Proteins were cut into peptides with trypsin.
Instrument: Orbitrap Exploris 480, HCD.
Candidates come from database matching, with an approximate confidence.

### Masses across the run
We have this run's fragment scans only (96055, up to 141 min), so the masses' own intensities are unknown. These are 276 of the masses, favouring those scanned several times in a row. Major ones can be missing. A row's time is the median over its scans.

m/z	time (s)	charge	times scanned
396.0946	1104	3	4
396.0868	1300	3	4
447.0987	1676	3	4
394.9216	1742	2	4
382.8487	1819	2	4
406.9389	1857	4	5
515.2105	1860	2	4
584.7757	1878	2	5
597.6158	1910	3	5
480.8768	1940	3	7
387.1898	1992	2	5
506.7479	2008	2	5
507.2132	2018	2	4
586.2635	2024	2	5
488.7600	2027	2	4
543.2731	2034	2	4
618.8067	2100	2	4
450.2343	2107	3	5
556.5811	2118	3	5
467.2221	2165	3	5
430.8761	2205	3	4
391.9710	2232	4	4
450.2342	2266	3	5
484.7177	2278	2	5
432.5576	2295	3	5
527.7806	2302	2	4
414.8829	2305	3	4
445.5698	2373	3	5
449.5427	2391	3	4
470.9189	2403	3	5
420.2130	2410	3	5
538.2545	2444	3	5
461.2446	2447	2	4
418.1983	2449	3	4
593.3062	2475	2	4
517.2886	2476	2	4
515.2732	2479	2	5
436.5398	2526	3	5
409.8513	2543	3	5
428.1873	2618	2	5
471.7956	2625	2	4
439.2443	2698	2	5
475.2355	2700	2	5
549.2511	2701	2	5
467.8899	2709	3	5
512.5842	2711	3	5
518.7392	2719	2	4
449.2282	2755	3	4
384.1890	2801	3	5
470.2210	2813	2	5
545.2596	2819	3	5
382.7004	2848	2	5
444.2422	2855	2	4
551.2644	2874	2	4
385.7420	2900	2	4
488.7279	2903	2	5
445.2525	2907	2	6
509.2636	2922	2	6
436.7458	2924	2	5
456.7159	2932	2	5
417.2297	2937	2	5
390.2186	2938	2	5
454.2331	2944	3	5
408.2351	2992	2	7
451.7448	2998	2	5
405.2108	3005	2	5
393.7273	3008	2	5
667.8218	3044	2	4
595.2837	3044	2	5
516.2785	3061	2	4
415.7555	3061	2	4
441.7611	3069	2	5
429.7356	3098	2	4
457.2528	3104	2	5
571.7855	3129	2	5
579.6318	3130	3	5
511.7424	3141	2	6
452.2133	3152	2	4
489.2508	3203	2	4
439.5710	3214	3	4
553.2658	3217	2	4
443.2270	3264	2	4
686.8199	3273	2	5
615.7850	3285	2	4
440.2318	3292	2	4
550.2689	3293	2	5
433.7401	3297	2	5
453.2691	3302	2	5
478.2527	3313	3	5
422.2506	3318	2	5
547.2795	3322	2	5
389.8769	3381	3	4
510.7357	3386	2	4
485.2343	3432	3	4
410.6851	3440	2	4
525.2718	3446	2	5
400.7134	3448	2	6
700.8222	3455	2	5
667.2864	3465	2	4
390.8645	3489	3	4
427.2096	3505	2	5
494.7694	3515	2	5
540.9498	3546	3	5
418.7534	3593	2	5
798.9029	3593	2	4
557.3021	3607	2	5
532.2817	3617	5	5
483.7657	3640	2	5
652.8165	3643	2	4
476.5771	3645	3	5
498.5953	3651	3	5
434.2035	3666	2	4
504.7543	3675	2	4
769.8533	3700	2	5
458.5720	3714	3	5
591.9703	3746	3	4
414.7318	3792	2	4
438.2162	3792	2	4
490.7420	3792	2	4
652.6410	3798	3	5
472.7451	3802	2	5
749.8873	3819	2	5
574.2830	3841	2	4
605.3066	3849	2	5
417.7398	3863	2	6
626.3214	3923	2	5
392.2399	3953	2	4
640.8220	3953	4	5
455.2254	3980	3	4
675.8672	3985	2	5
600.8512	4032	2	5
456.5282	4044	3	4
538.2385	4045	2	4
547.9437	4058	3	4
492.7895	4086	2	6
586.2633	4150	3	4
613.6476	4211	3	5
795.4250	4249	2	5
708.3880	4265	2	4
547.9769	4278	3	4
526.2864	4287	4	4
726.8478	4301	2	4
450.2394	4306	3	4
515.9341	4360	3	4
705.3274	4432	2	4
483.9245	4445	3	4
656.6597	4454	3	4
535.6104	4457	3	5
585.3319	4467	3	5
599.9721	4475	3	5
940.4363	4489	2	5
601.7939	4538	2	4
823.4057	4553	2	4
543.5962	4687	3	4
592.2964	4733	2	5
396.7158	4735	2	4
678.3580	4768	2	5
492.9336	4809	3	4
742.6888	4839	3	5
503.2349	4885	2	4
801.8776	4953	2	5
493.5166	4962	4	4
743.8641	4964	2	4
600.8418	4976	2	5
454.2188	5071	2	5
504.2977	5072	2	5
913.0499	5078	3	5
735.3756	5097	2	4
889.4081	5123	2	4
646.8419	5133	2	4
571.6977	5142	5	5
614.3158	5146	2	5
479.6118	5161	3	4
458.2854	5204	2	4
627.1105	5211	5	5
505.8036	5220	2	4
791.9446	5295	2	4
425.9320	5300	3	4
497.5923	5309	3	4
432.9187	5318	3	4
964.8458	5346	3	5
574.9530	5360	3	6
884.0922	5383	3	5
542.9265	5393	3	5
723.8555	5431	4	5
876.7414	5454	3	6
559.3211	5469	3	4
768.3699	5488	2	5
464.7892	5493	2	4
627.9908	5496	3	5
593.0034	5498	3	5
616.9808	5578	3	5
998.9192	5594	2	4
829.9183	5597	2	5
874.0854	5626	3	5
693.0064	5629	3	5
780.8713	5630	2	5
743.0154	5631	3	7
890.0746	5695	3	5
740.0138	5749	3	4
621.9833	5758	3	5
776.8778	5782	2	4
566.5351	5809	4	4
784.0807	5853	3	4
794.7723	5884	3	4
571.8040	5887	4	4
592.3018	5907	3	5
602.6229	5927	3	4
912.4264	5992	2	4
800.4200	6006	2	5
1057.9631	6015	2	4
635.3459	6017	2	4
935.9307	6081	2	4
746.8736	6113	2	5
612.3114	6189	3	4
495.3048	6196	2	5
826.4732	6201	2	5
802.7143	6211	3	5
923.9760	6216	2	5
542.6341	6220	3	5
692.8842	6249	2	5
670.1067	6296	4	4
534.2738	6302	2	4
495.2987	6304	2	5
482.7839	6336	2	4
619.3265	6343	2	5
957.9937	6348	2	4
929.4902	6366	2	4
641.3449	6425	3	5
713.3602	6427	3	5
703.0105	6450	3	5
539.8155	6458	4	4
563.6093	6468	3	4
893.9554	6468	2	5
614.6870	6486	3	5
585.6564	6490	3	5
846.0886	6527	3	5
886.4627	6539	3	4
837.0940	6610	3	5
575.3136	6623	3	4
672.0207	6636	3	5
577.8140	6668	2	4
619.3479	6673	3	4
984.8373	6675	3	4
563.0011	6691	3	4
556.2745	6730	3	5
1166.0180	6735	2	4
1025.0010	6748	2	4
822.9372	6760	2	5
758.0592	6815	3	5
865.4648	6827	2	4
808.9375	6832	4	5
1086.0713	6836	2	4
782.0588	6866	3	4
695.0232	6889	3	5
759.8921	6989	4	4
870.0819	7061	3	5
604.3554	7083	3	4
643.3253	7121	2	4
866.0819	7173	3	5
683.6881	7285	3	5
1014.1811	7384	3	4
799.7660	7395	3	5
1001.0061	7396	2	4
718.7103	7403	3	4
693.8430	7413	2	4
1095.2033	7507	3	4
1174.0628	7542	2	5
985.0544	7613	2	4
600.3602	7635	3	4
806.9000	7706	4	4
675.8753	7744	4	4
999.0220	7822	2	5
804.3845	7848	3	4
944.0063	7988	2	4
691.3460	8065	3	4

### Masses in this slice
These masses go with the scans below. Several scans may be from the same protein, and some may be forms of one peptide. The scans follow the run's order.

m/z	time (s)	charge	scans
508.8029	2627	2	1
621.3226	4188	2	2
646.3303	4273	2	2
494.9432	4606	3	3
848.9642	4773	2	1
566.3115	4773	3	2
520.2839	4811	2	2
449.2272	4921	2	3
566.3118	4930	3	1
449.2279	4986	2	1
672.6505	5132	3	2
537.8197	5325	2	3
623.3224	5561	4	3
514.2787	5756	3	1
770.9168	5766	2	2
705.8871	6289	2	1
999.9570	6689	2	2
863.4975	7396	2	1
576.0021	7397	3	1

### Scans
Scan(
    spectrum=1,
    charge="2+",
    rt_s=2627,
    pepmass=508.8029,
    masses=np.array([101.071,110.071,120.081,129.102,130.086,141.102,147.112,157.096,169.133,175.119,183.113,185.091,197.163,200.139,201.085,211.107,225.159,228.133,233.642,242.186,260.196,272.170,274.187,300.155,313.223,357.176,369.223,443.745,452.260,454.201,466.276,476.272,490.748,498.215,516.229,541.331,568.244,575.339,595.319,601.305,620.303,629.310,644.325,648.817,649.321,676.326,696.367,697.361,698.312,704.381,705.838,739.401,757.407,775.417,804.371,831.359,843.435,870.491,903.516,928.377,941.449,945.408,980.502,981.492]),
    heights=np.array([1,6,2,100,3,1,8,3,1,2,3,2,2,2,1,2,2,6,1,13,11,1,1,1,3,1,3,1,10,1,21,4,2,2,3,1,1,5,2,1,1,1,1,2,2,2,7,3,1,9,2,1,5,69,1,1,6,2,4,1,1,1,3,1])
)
Annotation: 147.112 (y1); 260.196 (y2); 476.272 (y4); 575.339 (y5); 704.381 (y6); 775.417 (y7); 903.516 (y8); 452.260 (y8^2); 242.186 (b2); 313.223 (b3); 541.331 (b5); 757.407 (b7); 870.491 (b8); 129.102 (y1-H2O); 130.086 (y1-NH3); 443.745 (y8-NH3^2); 225.159 (b2-NH3); 739.401 (b7-H2O); 200.139 (KA internal); 201.085 (AE internal); 300.155 (AEV internal)
Sequences that fit:
#1 LKAEVSELK: 0.99
From: Serine--tRNA ligase (serS, Q1MHM2, Rhizobium johnstonii)
Probable second peptide in the scan: INSTQHFTEPPPR (3+, m/z 508.59): 175.119 (y1); 228.133 (b2); 272.170 (y2); 369.223 (y3); 466.276 (y4); 595.319 (y5); 696.367 (y6); 843.435 (y7)

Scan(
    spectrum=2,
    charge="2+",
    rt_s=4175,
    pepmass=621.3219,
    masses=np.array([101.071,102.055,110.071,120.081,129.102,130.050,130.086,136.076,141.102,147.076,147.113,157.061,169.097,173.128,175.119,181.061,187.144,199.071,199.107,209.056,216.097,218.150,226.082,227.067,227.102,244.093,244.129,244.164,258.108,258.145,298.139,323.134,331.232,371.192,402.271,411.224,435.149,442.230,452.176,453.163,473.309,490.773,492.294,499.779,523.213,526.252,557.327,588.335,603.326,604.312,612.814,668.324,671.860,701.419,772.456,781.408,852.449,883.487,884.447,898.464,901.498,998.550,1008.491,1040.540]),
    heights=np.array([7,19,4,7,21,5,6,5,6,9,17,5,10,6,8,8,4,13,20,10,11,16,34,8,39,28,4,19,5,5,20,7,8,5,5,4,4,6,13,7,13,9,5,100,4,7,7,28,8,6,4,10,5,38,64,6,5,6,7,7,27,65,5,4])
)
Annotation: 147.113 (y1); 218.150 (y2); 331.232 (y3); 402.271 (y4); 473.309 (y5); 588.335 (y6); 701.419 (y7); 772.456 (y8); 901.498 (y9); 998.550 (y10); 499.779 (y10^2); 244.093 (b2); 129.102 (y1-H2O); 130.086 (y1-NH3); 883.487 (y9-H2O); 490.773 (y10-H2O^2); 226.082 (b2-H2O); 227.067 (b2-NH3); 323.134 (b3-H2O); 452.176 (b4-H2O); 453.163 (b4-NH3); 523.213 (b5-H2O); 102.055 (a1); 216.097 (a2); 612.814 (prec-NH3^2); 199.107 (PE-CO internal); 227.102 (PE internal); 258.108 (DAA internal); 298.139 (PEA internal); 371.192 (ALDA internal); 411.224 (PEAL internal); 526.252 (PEALD internal)
Sequences that fit:
#1 ENPEALDAALAK: 0.99
From: Serine--tRNA ligase (serS, Q1MHM2, Rhizobium johnstonii)

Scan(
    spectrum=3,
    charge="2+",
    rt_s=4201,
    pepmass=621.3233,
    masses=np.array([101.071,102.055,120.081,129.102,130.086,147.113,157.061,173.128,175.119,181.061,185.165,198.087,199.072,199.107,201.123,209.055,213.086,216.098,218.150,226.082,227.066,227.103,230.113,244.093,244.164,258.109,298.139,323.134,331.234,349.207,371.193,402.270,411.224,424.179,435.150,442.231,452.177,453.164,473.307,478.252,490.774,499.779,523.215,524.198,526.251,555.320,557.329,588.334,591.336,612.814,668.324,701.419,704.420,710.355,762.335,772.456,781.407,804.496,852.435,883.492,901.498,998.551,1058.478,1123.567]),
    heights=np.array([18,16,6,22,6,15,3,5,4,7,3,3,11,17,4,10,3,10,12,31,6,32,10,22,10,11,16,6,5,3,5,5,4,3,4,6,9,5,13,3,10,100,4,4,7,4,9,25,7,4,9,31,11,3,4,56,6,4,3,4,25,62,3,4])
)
Same precursor as scan 2 and at about the same time. Recurring here: scan 2's y4, y5, y6, y7, y8, y9, y10 and y10^2.
Annotation: 147.113 (y1); 218.150 (y2); 331.234 (y3); 402.270 (y4); 473.307 (y5); 588.334 (y6); 701.419 (y7); 772.456 (y8); 901.498 (y9); 998.551 (y10); 499.779 (y10^2); 244.093 (b2); 129.102 (y1-H2O); 130.086 (y1-NH3); 201.123 (y2-NH3); 883.492 (y9-H2O); 490.774 (y10-H2O^2); 226.082 (b2-H2O); 227.066 (b2-NH3); 323.134 (b3-H2O); 452.177 (b4-H2O); 453.164 (b4-NH3); 523.215 (b5-H2O); 524.198 (b5-NH3); 102.055 (a1); 216.098 (a2); 612.814 (prec-NH3^2); 199.107 (PE-CO internal); 227.103 (PE internal); 258.109 (DAA internal); 298.139 (PEA internal); 371.193 (ALDA internal); 411.224 (PEAL internal); 526.251 (PEALD internal)
Sequences that fit:
#1 ENPEALDAALAK: 0.99
From: Serine--tRNA ligase (serS, Q1MHM2, Rhizobium johnstonii)

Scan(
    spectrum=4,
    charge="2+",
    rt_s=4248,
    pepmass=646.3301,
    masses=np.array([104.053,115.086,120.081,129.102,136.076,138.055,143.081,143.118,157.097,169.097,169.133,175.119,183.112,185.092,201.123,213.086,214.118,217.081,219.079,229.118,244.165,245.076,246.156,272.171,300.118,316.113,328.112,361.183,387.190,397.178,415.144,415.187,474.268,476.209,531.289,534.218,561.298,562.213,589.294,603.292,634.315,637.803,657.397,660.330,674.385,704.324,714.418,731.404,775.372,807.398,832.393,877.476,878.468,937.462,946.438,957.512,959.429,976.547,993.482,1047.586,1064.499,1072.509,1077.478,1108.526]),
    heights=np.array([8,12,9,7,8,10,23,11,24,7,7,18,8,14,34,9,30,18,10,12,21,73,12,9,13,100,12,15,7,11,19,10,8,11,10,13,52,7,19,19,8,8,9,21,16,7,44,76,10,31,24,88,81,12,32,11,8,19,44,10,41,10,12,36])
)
Annotation: 244.165 (y2); 657.397 (y6); 714.418 (y7); 877.476 (y8); 976.547 (y9); 1047.586 (y10); 245.076 (b2); 316.113 (b3); 415.187 (b4); 129.102 (y1-H2O); 397.178 (b4-H2O); 217.081 (a2); 387.190 (a4); 136.076 (Y immonium)
Sequences that fit:
#1 DEAVYGTAQLPK: 0.99
From: Serine--tRNA ligase (serS, Q1MHM2, Rhizobium johnstonii)
Probable second peptide in the scan: EVADAFEEVQR (2+, m/z 646.81): 175.119 (y1); 229.118 (b2); 531.289 (y4); 660.330 (y5); 807.398 (y6); 1064.499 (y9)

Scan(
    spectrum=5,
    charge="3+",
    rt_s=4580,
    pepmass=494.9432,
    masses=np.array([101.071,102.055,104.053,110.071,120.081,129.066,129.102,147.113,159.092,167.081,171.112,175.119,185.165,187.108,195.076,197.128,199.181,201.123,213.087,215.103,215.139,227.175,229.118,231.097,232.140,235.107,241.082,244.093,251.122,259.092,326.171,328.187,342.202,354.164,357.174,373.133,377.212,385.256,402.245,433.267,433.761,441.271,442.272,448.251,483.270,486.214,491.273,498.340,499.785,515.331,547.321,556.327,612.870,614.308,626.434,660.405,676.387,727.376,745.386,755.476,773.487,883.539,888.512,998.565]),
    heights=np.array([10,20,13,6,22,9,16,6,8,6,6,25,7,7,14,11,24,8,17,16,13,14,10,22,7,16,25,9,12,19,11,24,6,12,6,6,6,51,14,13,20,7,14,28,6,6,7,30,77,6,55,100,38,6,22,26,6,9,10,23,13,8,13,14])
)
Annotation: 175.119 (y1); 385.256 (y3); 498.340 (y4); 626.434 (y5); 755.476 (y6); 883.539 (y7); 442.272 (y7^2); 998.565 (y8); 499.785 (y8^2); 556.327 (y9^2); 612.870 (y10^2); 259.092 (b2); 433.267 (y7-H2O^2); 433.761 (y7-NH3^2); 491.273 (y8-NH3^2); 547.321 (y9-H2O^2); 241.082 (b2-H2O); 354.164 (b3-H2O); 102.055 (a1); 231.097 (a2); 199.181 (IL-CO internal); 201.123 (LD-CO internal); 227.175 (IL internal); 229.118 (LD internal); 244.093 (DQ internal); 342.202 (ILD internal); 357.174 (LDQ internal); 373.133 (DQE internal); 101.071 (Q immonium)
Sequences that fit:
#1 EEILDQEKLPLR: 0.99
From: Serine--tRNA ligase (serS, Q1MHM2, Rhizobium johnstonii)
Probable second peptide in the scan: VDLLVATTR (2+, m/z 494.29): 215.103 (b2); 328.187 (b3); 377.212 (y3); 441.271 (b4); 448.251 (y4); 660.405 (y6); 773.487 (y7); 888.512 (y8)

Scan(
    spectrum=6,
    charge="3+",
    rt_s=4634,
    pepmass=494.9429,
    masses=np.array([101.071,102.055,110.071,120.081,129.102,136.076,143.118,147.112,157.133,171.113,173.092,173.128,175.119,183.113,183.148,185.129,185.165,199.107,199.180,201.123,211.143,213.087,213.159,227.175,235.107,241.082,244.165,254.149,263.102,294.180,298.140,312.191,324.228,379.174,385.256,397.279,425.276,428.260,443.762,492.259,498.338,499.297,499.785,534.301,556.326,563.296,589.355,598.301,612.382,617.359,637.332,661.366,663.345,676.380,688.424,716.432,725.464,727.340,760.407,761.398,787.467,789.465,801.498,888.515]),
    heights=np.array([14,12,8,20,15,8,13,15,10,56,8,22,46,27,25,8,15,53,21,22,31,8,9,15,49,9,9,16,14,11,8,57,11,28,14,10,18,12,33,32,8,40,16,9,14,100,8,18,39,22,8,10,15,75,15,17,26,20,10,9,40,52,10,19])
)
Same precursor as scan 5. Shared peaks include that scan's y1, y3, y4, y8^2 and y9^2.
Annotation: 175.119 (y1); 385.256 (y3); 498.338 (y4); 499.785 (y8^2); 556.326 (y9^2); 241.082 (b2-H2O); 102.055 (a1); 101.071 (Q immonium)
Sequences that fit:
#1 EEILDQEKLPLR: 0.90
From: Serine--tRNA ligase (serS, Q1MHM2, Rhizobium johnstonii)
Probable second peptide in the scan: TPLLALGM(ox)R (2+, m/z 494.29): 199.107 (b2); 312.191 (b3); 379.174 (y3); 425.276 (b4); 492.259 (y4); 563.296 (y5); 676.380 (y6); 789.465 (y7)

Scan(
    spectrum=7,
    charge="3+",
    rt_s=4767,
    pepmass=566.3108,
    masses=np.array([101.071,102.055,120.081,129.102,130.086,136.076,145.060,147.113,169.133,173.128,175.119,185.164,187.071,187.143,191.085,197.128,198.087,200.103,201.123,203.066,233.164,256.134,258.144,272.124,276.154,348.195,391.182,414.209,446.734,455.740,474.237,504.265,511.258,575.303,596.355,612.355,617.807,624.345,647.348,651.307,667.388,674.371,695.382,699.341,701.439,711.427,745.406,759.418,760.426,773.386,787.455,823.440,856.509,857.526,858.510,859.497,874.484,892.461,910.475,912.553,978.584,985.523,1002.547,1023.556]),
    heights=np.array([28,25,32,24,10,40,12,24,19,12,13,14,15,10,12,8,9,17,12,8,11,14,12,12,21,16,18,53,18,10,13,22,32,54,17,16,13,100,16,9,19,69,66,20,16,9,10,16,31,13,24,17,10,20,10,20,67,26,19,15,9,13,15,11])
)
Annotation: 147.113 (y1); 276.154 (y2); 391.182 (y3); 504.265 (y4); 575.303 (y5); 674.371 (y6); 787.455 (y7); 874.484 (y8); 1002.547 (y9); 414.209 (b4); 511.258 (b5); 256.134 (b5^2); 624.345 (b6); 695.382 (b7); 348.195 (b7^2); 823.440 (b8); 910.475 (b9); 455.740 (b9^2); 1023.556 (b10); 129.102 (y1-H2O); 130.086 (y1-NH3); 258.144 (y2-H2O); 985.523 (y9-NH3); 892.461 (b9-H2O); 446.734 (b9-H2O^2); 596.355 (a6); 667.388 (a7); 173.128 (SL-CO internal); 200.103 (AQ internal); 201.123 (SL internal); 101.071 (Q immonium); 102.055 (E immonium)
Sequences that fit:
#1 RGAEPLAQSLVALDEK: 0.99
From: Serine--tRNA ligase (serS, Q1MHM2, Rhizobium johnstonii)
Probable second peptide in the scan: IM(ox)NVIGEPVDEAGPLVTAHKR (4+, m/z 566.30): 175.119 (y1); 474.237 (b4); 612.355 (y5); 711.427 (y6); 773.386 (b7); 978.584 (y9)

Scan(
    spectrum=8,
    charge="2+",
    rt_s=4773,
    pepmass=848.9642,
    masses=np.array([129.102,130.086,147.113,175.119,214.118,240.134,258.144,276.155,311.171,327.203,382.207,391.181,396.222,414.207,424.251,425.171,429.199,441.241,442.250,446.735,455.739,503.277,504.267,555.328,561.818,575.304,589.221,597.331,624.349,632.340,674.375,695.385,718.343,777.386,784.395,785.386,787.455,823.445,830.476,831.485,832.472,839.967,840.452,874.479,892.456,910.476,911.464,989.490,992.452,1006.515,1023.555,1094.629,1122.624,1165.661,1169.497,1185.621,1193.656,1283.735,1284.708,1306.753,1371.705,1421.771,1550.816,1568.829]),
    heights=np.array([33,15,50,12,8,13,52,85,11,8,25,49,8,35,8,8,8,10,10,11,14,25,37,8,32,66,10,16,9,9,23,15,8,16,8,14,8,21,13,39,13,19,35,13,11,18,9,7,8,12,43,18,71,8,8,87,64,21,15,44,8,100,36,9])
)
Same neutral mass as scan 7, in a different charge state and at about the same time. Shared peaks include scan 7's y1, y2, y3, y4, y5, y6, y7 and y8.
Annotation: 147.113 (y1); 276.155 (y2); 391.181 (y3); 504.267 (y4); 575.304 (y5); 674.375 (y6); 787.455 (y7); 874.479 (y8); 1283.735 (y12); 414.207 (b4); 624.349 (b6); 695.385 (b7); 823.445 (b8); 910.476 (b9); 455.739 (b9^2); 1023.555 (b10); 1122.624 (b11); 561.818 (b11^2); 1193.656 (b12); 597.331 (b12^2); 1306.753 (b13); 1421.771 (b14); 1550.816 (b15); 129.102 (y1-H2O); 130.086 (y1-NH3); 258.144 (y2-H2O); 892.456 (b9-H2O); 446.735 (b9-H2O^2); 1006.515 (b10-NH3); 503.277 (b10-H2O^2); 1094.629 (a11); 1165.661 (a12); 839.967 (prec-H2O^2); 840.452 (prec-NH3^2); 429.199 (ALDE internal)
Sequences that fit:
#1 RGAEPLAQSLVALDEK: 0.99
From: Serine--tRNA ligase (serS, Q1MHM2, Rhizobium johnstonii)
Probable second peptide in the scan: AAALSVPVGTLSGGNQQK (2+, m/z 849.46): 214.118 (b3); 327.203 (b4); 718.343 (y7); 1185.621 (y12)

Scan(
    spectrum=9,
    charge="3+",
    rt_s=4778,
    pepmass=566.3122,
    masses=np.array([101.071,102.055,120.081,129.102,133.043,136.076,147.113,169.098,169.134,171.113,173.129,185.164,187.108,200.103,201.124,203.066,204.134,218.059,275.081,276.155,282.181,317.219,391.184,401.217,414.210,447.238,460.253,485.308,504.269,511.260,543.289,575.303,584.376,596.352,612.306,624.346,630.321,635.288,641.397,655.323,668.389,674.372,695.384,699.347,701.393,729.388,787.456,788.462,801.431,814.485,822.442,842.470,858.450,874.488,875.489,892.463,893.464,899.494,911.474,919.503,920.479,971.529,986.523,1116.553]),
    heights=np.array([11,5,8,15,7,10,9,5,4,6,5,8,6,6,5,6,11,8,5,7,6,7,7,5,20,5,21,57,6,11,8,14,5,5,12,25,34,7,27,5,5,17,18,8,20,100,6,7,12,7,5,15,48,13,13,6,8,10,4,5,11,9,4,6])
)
The same neutral mass as scan 8, in a different charge state and at about the same time. Recurring here: scan 8's y1, y2, y3, y4, y5, y6, y7 and y8.
Annotation: 147.113 (y1); 276.155 (y2); 391.184 (y3); 504.269 (y4); 575.303 (y5); 674.372 (y6); 787.456 (y7); 874.488 (y8); 414.210 (b4); 511.260 (b5); 624.346 (b6); 695.384 (b7); 129.102 (y1-H2O); 892.463 (b9-H2O); 596.352 (a6); 282.181 (PLA internal); 101.071 (Q immonium); 102.055 (E immonium); 875.489 (y8 iso1)
Sequences that fit:
#1 RGAEPLAQSLVALDEK: 0.99
From: Serine--tRNA ligase (serS, Q1MHM2, Rhizobium johnstonii)

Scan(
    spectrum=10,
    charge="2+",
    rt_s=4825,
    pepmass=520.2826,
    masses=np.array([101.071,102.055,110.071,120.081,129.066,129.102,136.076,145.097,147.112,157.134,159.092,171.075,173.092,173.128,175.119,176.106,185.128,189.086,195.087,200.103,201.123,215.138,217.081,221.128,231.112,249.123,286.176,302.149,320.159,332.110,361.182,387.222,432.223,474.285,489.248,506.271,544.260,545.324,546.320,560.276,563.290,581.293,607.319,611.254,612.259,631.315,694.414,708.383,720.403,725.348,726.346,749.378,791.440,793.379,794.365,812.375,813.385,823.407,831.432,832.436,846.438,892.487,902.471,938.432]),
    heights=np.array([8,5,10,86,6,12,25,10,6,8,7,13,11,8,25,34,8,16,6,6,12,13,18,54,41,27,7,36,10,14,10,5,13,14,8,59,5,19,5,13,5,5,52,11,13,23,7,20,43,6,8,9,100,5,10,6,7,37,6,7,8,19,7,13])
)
Annotation: 175.119 (y1); 506.271 (y4); 607.319 (y5); 720.403 (y6); 791.440 (y7); 892.487 (y8); 249.123 (b2); 320.159 (b3); 489.248 (y4-NH3); 387.222 (y7-H2O^2); 231.112 (b2-H2O); 302.149 (b3-H2O); 221.128 (a2); 145.097 (TA-CO internal); 157.134 (AL-CO internal); 173.092 (TA internal); 185.128 (AL internal); 215.138 (LT internal); 286.176 (TAL internal); 120.081 (F immonium)
Sequences that fit:
#1 FTALTPSFR: 0.99
From: Serine--tRNA ligase (serS, Q1MHM2, Rhizobium johnstonii)
Probable second peptide in the scan: TDDYAWLR (2+, m/z 520.24): 217.081 (b2); 332.110 (b3); 474.285 (y3); 708.383 (y5); 823.407 (y6); 938.432 (y7)

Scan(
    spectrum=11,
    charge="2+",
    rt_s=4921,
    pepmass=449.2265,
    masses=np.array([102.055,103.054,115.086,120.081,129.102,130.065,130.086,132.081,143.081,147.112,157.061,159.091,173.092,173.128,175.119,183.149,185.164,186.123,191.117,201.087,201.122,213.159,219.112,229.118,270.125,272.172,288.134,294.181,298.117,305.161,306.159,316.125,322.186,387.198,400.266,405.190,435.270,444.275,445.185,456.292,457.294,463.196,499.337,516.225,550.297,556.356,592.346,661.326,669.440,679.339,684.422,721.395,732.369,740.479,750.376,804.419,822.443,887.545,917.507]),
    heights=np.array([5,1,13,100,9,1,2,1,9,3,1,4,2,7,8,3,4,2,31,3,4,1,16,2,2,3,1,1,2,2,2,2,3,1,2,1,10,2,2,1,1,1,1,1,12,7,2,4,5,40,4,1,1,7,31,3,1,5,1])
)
Annotation: 175.119 (y1); 322.186 (y2); 435.270 (y3); 550.297 (y4); 679.339 (y5); 750.376 (y6); 219.112 (b2); 305.161 (y2-NH3); 661.326 (y5-H2O); 732.369 (y6-H2O); 191.117 (a2); 173.092 (AE-CO internal); 201.087 (AE internal); 201.122 (DL-CO internal); 229.118 (DL internal); 102.055 (E immonium); 120.081 (F immonium)
Sequences that fit:
#1 FAEDLFR: 0.99
From: Serine--tRNA ligase (serS, Q1MHM2, Rhizobium johnstonii)
Probable second peptide in the scan: AAEWFALGVKPR (3+, m/z 448.92): 143.081 (b2); 272.172 (y2); 400.266 (y3); 499.337 (y4); 556.356 (y5); 669.440 (y6); 740.479 (y7); 887.545 (y8)

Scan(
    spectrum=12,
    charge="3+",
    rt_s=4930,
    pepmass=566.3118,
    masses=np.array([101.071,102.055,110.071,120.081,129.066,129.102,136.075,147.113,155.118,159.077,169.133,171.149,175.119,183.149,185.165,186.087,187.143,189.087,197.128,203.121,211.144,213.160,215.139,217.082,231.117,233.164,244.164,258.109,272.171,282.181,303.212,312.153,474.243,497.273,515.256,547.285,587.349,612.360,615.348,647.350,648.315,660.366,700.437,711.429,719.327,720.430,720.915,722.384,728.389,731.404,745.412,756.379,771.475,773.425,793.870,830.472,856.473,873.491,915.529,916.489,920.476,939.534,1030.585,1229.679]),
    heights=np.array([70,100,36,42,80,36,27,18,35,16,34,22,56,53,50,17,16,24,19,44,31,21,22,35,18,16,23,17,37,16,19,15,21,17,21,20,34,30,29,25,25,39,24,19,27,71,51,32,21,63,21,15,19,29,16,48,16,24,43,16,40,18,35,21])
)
Annotation: 175.119 (y1); 303.212 (y2); 547.285 (y4); 660.366 (y5); 731.404 (y6); 830.472 (y7); 1030.585 (y9); 1229.679 (y11); 615.348 (y11^2); 129.066 (b2); 258.109 (b3); 101.071 (a2); 282.181 (PLA internal); 497.273 (PLAQS internal); 102.055 (E immonium)
Sequences that fit:
#1 GAEPLAQSLVALDEKR: 0.99
From: Serine--tRNA ligase (serS, Q1MHM2, Rhizobium johnstonii)
Probable second peptide in the scan: SEGSAILDAIR (2+, m/z 566.30): 217.082 (b2); 587.349 (y5); 700.437 (y6); 771.475 (y7); 915.529 (y9)

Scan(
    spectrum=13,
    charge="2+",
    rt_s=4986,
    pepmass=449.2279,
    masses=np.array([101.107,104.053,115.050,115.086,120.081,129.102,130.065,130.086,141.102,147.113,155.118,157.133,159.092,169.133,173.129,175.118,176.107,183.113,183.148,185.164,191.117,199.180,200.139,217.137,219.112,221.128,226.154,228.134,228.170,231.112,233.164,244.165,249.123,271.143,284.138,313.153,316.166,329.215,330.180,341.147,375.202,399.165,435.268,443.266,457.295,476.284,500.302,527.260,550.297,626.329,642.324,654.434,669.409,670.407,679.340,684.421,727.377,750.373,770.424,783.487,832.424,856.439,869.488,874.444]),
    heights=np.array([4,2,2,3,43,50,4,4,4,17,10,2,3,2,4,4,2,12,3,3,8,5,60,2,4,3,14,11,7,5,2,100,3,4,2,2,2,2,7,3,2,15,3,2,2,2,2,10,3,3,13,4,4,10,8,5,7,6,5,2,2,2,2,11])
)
The same precursor as scan 11. The peaks in common include that scan's b2, y1, y3, y4, y5 and y6.
Annotation: 175.118 (y1); 435.268 (y3); 550.297 (y4); 679.340 (y5); 750.373 (y6); 219.112 (b2); 191.117 (a2); 120.081 (F immonium)
Sequences that fit:
#1 FAEDLFR: 0.90
From: Serine--tRNA ligase (serS, Q1MHM2, Rhizobium johnstonii)

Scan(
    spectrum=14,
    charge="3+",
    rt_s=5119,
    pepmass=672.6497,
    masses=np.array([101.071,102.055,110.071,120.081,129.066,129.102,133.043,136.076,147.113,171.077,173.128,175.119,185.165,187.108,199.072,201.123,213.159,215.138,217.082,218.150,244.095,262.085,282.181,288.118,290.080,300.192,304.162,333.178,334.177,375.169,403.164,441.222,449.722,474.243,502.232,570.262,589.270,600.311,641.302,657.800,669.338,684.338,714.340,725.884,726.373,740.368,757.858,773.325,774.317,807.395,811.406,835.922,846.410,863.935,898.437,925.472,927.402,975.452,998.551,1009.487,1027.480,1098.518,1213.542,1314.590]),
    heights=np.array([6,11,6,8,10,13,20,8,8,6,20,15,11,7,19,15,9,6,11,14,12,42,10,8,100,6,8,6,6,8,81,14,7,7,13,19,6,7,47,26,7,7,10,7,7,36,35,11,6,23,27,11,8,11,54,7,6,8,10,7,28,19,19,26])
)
Annotation: 175.119 (y1); 304.162 (y2); 441.222 (y3); 570.262 (y4); 641.302 (y5); 740.368 (y6); 811.406 (y7); 898.437 (y8); 449.722 (y8^2); 1027.480 (y9); 1098.518 (y10); 1213.542 (y11); 1314.590 (y12); 657.800 (y12^2); 714.340 (y13^2); 757.858 (y14^2); 807.395 (y15^2); 863.935 (y16^2); 290.080 (b2); 403.164 (b3); 502.232 (b4); 589.270 (b5); 684.338 (b6-H2O); 133.043 (a1); 262.085 (a2); 375.169 (a3); 173.128 (SI-CO internal); 185.165 (LV-CO internal); 187.108 (VS internal); 199.072 (TD-H2O internal); 201.123 (SI internal); 213.159 (LV internal); 215.138 (IT internal); 217.082 (TD internal); 282.181 (LVS-H2O internal); 288.118 (TDA internal); 300.192 (LVS internal); 102.055 (E immonium); 110.071 (H immonium)
Sequences that fit:
#1 C(cam)ELVSITDAESAVAEHER: 0.99
From: Serine--tRNA ligase (serS, Q1MHM2, Rhizobium johnstonii)

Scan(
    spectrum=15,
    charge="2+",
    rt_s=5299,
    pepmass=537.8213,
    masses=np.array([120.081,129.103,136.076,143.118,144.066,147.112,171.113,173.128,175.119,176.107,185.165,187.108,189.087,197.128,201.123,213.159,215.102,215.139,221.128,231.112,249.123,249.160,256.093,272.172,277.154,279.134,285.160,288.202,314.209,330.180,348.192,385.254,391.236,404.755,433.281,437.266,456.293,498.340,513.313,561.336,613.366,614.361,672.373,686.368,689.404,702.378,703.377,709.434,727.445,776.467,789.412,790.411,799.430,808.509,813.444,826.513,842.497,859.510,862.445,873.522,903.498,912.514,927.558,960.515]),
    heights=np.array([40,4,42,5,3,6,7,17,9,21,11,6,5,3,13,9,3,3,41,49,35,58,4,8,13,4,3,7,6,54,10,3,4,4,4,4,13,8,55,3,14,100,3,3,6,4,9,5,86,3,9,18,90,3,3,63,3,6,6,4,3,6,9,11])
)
Annotation: 175.119 (y1); 456.293 (y4); 513.313 (y5); 614.361 (y6); 727.445 (y7); 826.513 (y8); 927.558 (y9); 249.123 (b2); 348.192 (b3); 709.434 (y7-H2O); 808.509 (y8-H2O); 404.755 (y8-H2O^2); 231.112 (b2-H2O); 330.180 (b3-H2O); 221.128 (a2); 173.128 (TV-CO internal); 185.165 (VL-CO internal); 197.128 (LT-H2O internal); 201.123 (TV internal); 213.159 (VL internal); 215.139 (LT internal); 314.209 (TVL internal); 120.081 (F immonium)
Sequences that fit:
#1 FTVLTGPLAR: 0.99
From: Serine--tRNA ligase (serS, Q1MHM2, Rhizobium johnstonii)

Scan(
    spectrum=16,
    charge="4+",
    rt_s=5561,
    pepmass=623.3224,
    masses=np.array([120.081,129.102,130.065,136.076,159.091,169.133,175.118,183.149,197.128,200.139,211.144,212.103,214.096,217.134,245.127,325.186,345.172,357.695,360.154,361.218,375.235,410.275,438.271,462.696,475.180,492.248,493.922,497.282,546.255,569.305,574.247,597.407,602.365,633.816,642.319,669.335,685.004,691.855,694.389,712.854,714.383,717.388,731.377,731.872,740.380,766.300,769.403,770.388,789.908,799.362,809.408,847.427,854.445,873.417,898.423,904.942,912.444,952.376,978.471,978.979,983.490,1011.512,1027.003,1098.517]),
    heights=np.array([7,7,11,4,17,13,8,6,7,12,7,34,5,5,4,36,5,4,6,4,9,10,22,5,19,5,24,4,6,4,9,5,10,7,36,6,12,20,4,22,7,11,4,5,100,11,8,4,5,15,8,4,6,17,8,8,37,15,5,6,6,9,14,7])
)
Annotation: 175.118 (y1); 375.235 (y3); 602.365 (y5); 717.388 (y6); 854.445 (y7); 983.490 (y8); 492.248 (y8^2); 1098.517 (y9); 642.319 (y11^2); 691.855 (y12^2); 740.380 (y13^2); 493.922 (y13^3); 789.908 (y14^2); 847.427 (y15^2); 904.942 (y16^2); 978.471 (y17^2); 1027.003 (y18^2); 685.004 (y18^3); 211.144 (b2); 325.186 (b3); 438.271 (b4); 912.444 (b8); 1011.512 (b9); 731.377 (y13-H2O^2); 731.872 (y13-NH3^2); 183.149 (a2); 410.275 (a4); 169.133 (VP-CO internal); 197.128 (VP internal); 212.103 (PN internal); 217.134 (PF-CO internal); 245.127 (PF internal); 360.154 (PFD internal); 475.180 (PFDD internal); 569.305 (PNIPF internal); 574.247 (PFDDV internal); 120.081 (F immonium); 978.979 (y17^2 iso1)
Sequences that fit:
#1 IPNIPFDDVPVGKDEHDNIVTR: 0.98
From: Serine--tRNA ligase (serS, Q1MHM2, Rhizobium johnstonii)
Probable second peptide in the scan: DTDRDYWLSAEEAKDYGLVSR (4+, m/z 623.04): 361.218 (y3); 694.389 (y6); 766.300 (b6); 809.408 (y7); 952.376 (b7)

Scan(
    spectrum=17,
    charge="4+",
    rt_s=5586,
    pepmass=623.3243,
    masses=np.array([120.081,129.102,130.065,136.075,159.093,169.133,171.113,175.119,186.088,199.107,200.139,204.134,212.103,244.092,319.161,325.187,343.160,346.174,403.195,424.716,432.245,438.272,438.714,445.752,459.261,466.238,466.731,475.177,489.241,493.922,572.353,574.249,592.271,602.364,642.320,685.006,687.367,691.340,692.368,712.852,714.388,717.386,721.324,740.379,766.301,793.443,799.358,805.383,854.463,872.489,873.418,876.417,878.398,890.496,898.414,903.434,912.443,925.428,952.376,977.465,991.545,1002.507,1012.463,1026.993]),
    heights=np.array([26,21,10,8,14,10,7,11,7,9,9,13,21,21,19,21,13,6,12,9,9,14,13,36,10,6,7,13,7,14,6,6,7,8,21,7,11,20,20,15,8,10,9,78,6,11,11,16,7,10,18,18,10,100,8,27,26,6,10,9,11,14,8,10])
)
The same precursor as scan 16 and at about the same time. The peaks in common include scan 16's y1, y5, y6, y11^2, y13^2, y13^3, y18^2 and y18^3.
Annotation: 175.119 (y1); 602.364 (y5); 717.386 (y6); 642.320 (y11^2); 740.379 (y13^2); 493.922 (y13^3); 1026.993 (y18^2); 685.006 (y18^3); 325.187 (b3); 438.272 (b4); 912.443 (b8); 343.160 (DNI internal); 574.249 (PFDDV internal); 120.081 (F immonium)
Sequences that fit:
#1 IPNIPFDDVPVGKDEHDNIVTR: 0.90
From: Serine--tRNA ligase (serS, Q1MHM2, Rhizobium johnstonii)

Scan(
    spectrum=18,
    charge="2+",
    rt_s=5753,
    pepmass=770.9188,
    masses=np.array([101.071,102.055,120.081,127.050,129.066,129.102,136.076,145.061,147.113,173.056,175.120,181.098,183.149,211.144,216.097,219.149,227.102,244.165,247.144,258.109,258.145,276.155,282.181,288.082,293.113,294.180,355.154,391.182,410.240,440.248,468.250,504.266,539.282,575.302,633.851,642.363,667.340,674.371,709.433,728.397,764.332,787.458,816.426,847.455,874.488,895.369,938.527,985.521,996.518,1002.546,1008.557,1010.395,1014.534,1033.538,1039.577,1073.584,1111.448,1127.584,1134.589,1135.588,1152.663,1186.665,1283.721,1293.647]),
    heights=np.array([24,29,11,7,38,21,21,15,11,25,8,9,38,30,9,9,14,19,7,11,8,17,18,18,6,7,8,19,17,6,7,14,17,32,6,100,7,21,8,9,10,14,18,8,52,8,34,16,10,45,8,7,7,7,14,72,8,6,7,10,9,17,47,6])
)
Against scan 7, this peptide measures about 156.09 Da lighter. Shared peaks include that scan's y2, y3, y4, y5, y6, y7, y8 and y9. Moved by the same mass: scan 7's b6 to 468.250 (b5 here), b7 to 539.282 (b6 here), b8 to 667.340 (b7 here).
Annotation: 147.113 (y1); 276.155 (y2); 391.182 (y3); 504.266 (y4); 575.302 (y5); 674.371 (y6); 787.458 (y7); 874.488 (y8); 1002.546 (y9); 1073.584 (y10); 1186.665 (y11); 1283.721 (y12); 642.363 (y12^2); 129.066 (b2); 258.109 (b3); 468.250 (b5); 539.282 (b6); 667.340 (b7); 129.102 (y1-H2O); 258.145 (y2-H2O); 985.521 (y9-NH3); 633.851 (y12-NH3^2); 101.071 (a2); 440.248 (a5); 216.097 (QS internal); 227.102 (EP internal); 282.181 (PLA internal); 410.240 (PLAQ internal); 102.055 (E immonium)
Sequences that fit:
#1 GAEPLAQSLVALDEK: 0.99
From: Serine--tRNA ligase (serS, Q1MHM2, Rhizobium johnstonii)
Probable second peptide in the scan: IPSAVGYQPTLATDMGQM(ox)QER (3+, m/z 770.36): 175.120 (y1); 211.144 (b2); 764.332 (y6); 816.426 (b8); 895.369 (y7); 1111.448 (y9)

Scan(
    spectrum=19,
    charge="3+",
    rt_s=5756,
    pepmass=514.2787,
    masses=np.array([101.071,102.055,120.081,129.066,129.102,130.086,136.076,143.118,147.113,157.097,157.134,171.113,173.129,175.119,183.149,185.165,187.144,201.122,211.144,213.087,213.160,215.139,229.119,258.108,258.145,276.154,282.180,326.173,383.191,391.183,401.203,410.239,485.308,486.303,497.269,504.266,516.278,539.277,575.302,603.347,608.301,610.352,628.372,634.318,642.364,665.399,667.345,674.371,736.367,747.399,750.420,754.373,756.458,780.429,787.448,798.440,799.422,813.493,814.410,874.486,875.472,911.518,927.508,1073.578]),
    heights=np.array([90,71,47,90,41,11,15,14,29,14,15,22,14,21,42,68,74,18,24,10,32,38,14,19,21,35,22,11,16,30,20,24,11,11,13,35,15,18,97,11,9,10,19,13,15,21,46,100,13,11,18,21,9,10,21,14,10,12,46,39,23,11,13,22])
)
The same neutral mass as scan 18, at another charge and at about the same time. The peaks in common include scan 18's y3, y4, y5, y6, y7, y8, y10 and y12^2.
Annotation: 147.113 (y1); 276.154 (y2); 391.183 (y3); 504.266 (y4); 575.302 (y5); 674.371 (y6); 787.448 (y7); 874.486 (y8); 1073.578 (y10); 642.364 (y12^2); 129.066 (b2); 258.108 (b3); 539.277 (b6); 667.345 (b7); 754.373 (b8); 129.102 (y1-H2O); 130.086 (y1-NH3); 258.145 (y2-H2O); 736.367 (b8-H2O); 101.071 (a2); 143.118 (VA-CO internal); 171.113 (VA internal); 173.129 (SL-CO internal); 183.149 (PL-CO internal); 185.165 (LV-CO internal); 201.122 (SL internal); 211.144 (PL internal); 213.160 (LV internal); 229.119 (LD internal); 282.180 (PLA internal); 410.239 (PLAQ internal); 497.269 (PLAQS internal); 610.352 (PLAQSL internal); 102.055 (E immonium)
Sequences that fit:
#1 GAEPLAQSLVALDEK: 0.99
From: Serine--tRNA ligase (serS, Q1MHM2, Rhizobium johnstonii)
Probable second peptide in the scan: KGVSLPDTLLGVGALTDKDR (4+, m/z 514.54): 175.119 (y1); 485.308 (b5); 634.318 (y5); 747.399 (y6); 798.440 (b8); 911.518 (b9)

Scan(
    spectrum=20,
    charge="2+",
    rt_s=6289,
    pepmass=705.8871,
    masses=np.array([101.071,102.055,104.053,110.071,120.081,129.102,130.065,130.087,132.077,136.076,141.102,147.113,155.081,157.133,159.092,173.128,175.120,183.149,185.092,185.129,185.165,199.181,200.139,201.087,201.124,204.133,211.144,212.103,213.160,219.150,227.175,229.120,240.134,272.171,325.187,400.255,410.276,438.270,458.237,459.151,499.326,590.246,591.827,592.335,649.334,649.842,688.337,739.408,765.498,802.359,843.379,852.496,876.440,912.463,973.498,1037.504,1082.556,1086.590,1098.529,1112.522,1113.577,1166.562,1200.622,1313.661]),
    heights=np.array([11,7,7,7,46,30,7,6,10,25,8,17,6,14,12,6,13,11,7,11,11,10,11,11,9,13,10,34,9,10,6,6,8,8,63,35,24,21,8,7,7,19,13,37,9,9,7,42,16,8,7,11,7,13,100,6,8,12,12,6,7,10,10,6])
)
Relative to scan 16, this peptide measures about 1079.50 Da lighter. The peaks in common include scan 16's b2, b3 and b4.
Annotation: 147.113 (y1); 204.133 (y2); 400.255 (y4); 499.326 (y5); 876.440 (y8); 973.498 (y9); 1086.590 (y10); 1200.622 (y11); 649.334 (y12^2); 211.144 (b2); 325.187 (b3); 438.270 (b4); 129.102 (y1-H2O); 130.087 (y1-NH3); 183.149 (a2); 410.276 (a4); 120.081 (F immonium)
Sequences that fit:
#1 IPNIPFDDVPVGK: 0.99
From: Serine--tRNA ligase (serS, Q1MHM2, Rhizobium johnstonii)

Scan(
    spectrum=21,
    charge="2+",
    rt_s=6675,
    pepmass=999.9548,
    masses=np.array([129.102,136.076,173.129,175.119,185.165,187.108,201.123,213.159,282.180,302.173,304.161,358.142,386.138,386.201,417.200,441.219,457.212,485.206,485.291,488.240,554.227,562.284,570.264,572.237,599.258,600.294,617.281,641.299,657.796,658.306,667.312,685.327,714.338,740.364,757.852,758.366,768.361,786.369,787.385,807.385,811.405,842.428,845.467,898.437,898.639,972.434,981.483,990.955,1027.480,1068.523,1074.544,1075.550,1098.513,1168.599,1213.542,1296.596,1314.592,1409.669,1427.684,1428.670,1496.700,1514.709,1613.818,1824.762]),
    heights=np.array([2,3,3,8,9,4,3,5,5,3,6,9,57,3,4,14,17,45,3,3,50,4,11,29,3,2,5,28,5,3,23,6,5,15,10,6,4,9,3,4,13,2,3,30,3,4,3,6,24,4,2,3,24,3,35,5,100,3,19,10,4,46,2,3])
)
Against scan 14, this peptide measures about 17.03 Da lighter. Shared peaks include scan 14's y9, y10, y11, y12, y12^2, y13^2, y14^2 and y15^2. Moved by the same mass: that scan's b3 to 386.138, b4 to 485.206, b5 to 572.237.
Annotation: 175.119 (y1); 304.161 (y2); 441.219 (y3); 570.264 (y4); 641.299 (y5); 740.364 (y6); 811.405 (y7); 898.437 (y8); 1027.480 (y9); 1098.513 (y10); 1213.542 (y11); 1314.592 (y12); 657.796 (y12^2); 1427.684 (y13); 714.338 (y13^2); 1514.709 (y14); 757.852 (y14^2); 807.385 (y15^2); 386.138 (b3); 485.206 (b4); 572.237 (b5); 685.327 (b6); 786.369 (b7); 972.434 (b9); 1409.669 (y13-H2O); 1496.700 (y14-H2O); 554.227 (b5-H2O); 667.312 (b6-H2O); 768.361 (b7-H2O); 358.142 (a3); 457.212 (a4); 990.955 (prec-H2O^2); 173.129 (SI-CO internal); 185.165 (LV-CO internal); 187.108 (VS internal); 201.123 (SI internal); 213.159 (LV internal); 302.173 (SIT internal); 417.200 (SITD internal)
Sequences that fit:
#1 C(pyrocam)ELVSITDAESAVAEHER: 0.70
From: Serine--tRNA ligase (serS, Q1MHM2, Rhizobium johnstonii), if the peptide is right

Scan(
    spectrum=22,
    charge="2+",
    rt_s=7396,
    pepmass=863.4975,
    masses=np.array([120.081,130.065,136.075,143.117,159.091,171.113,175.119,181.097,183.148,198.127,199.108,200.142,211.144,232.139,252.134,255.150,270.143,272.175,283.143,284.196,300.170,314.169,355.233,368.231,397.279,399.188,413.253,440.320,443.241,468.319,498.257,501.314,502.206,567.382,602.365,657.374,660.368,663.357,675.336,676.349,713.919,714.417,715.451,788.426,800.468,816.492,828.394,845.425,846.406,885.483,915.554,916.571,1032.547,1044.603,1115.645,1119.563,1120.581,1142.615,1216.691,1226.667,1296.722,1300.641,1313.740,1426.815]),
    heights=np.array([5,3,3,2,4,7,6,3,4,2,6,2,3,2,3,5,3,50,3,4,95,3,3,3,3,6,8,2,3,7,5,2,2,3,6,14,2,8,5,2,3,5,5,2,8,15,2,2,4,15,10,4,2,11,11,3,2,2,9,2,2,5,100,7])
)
Annotation: 175.119 (y1); 501.314 (y4); 602.365 (y5); 715.451 (y6); 816.492 (y7); 915.554 (y8); 1044.603 (y9); 1115.645 (y10); 1216.691 (y11); 1313.740 (y12); 657.374 (y12^2); 1426.815 (y13); 713.919 (y13^2); 300.170 (b2); 413.253 (b3); 1296.722 (y12-NH3); 272.175 (a2); 171.113 (PT-CO internal); 181.097 (PT-H2O internal); 183.148 (IP-CO internal); 199.108 (PT internal); 211.144 (IP internal); 252.134 (PTA-H2O internal); 270.143 (PTA internal); 399.188 (PTAE internal); 498.257 (PTAEV internal); 159.091 (W immonium); 714.417 (y13^2 iso1)
Sequences that fit:
#1 WLIPTAEVTLTNLVR: 0.99
From: Serine--tRNA ligase (serS, Q1MHM2, Rhizobium johnstonii)

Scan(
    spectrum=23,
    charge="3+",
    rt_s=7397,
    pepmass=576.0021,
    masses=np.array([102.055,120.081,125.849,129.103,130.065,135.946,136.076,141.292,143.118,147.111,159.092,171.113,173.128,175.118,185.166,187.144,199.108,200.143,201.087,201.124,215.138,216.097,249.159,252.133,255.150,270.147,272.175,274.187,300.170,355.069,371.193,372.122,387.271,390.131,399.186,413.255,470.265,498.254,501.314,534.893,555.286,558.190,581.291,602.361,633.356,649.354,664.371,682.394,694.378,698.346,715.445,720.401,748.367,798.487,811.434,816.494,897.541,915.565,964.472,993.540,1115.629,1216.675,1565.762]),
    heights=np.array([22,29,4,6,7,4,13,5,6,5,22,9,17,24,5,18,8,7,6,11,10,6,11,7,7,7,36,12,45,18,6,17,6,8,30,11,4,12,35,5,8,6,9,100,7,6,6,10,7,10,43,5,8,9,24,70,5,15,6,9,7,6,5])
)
Same neutral mass as scan 22, in a different charge state and at about the same time. Shared peaks include scan 22's b2, b3, y1, y4, y5, y6, y7 and y8.
Annotation: 175.118 (y1); 274.187 (y2); 387.271 (y3); 501.314 (y4); 602.361 (y5); 715.445 (y6); 816.494 (y7); 915.565 (y8); 300.170 (b2); 413.255 (b3); 682.394 (b6); 811.434 (b7); 798.487 (y7-H2O); 993.540 (b9-H2O); 272.175 (a2); 171.113 (PT-CO internal); 173.128 (VT-CO internal); 187.144 (TL-CO internal); 199.108 (PT internal); 201.087 (AE internal); 201.124 (VT internal); 215.138 (TL internal); 216.097 (TN internal); 252.133 (PTA-H2O internal); 270.147 (PTA internal); 399.186 (PTAE internal); 498.254 (PTAEV internal); 102.055 (E immonium); 159.092 (W immonium)
Sequences that fit:
#1 WLIPTAEVTLTNLVR: 0.99
From: Serine--tRNA ligase (serS, Q1MHM2, Rhizobium johnstonii)

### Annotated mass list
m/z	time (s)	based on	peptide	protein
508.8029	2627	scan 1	LKAEVSELK	serS
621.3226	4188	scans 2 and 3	ENPEALDAALAK	serS
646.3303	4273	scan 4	DEAVYGTAQLPK	serS
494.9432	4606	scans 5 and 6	EEILDQEKLPLR	serS
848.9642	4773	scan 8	RGAEPLAQSLVALDEK	serS
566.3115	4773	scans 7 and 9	RGAEPLAQSLVALDEK	serS
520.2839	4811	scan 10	FTALTPSFR	serS
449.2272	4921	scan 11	FAEDLFR	serS
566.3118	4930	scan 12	GAEPLAQSLVALDEKR	serS
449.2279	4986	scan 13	FAEDLFR	serS
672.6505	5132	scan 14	C(cam)ELVSITDAESAVAEHER	serS
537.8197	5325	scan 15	FTVLTGPLAR	serS
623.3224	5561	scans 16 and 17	IPNIPFDDVPVGKDEHDNIVTR	serS
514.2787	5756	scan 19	GAEPLAQSLVALDEK	serS
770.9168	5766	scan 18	GAEPLAQSLVALDEK	serS
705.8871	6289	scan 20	IPNIPFDDVPVGK	serS
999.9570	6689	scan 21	C(pyrocam)ELVSITDAESAVAEHER (uncertain)	serS, if the peptide is right
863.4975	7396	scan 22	WLIPTAEVTLTNLVR	serS
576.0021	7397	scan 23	WLIPTAEVTLTNLVR	serS

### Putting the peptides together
- Scans 1, 2, 3, 4, 5, 6, 7, 8, 9, 10, 11, 12, 13, 14, 15, 16, 17, 18, 19, 20, 22 and 23: 14 peptides of Serine--tRNA ligase (serS, Q1MHM2, Rhizobium johnstonii). These scans cover residues 9-37, 73-81, 105-126, 164-173, 203-221, 227-262 and 284-301 of its 427 residues. Scan 21 may belong here too.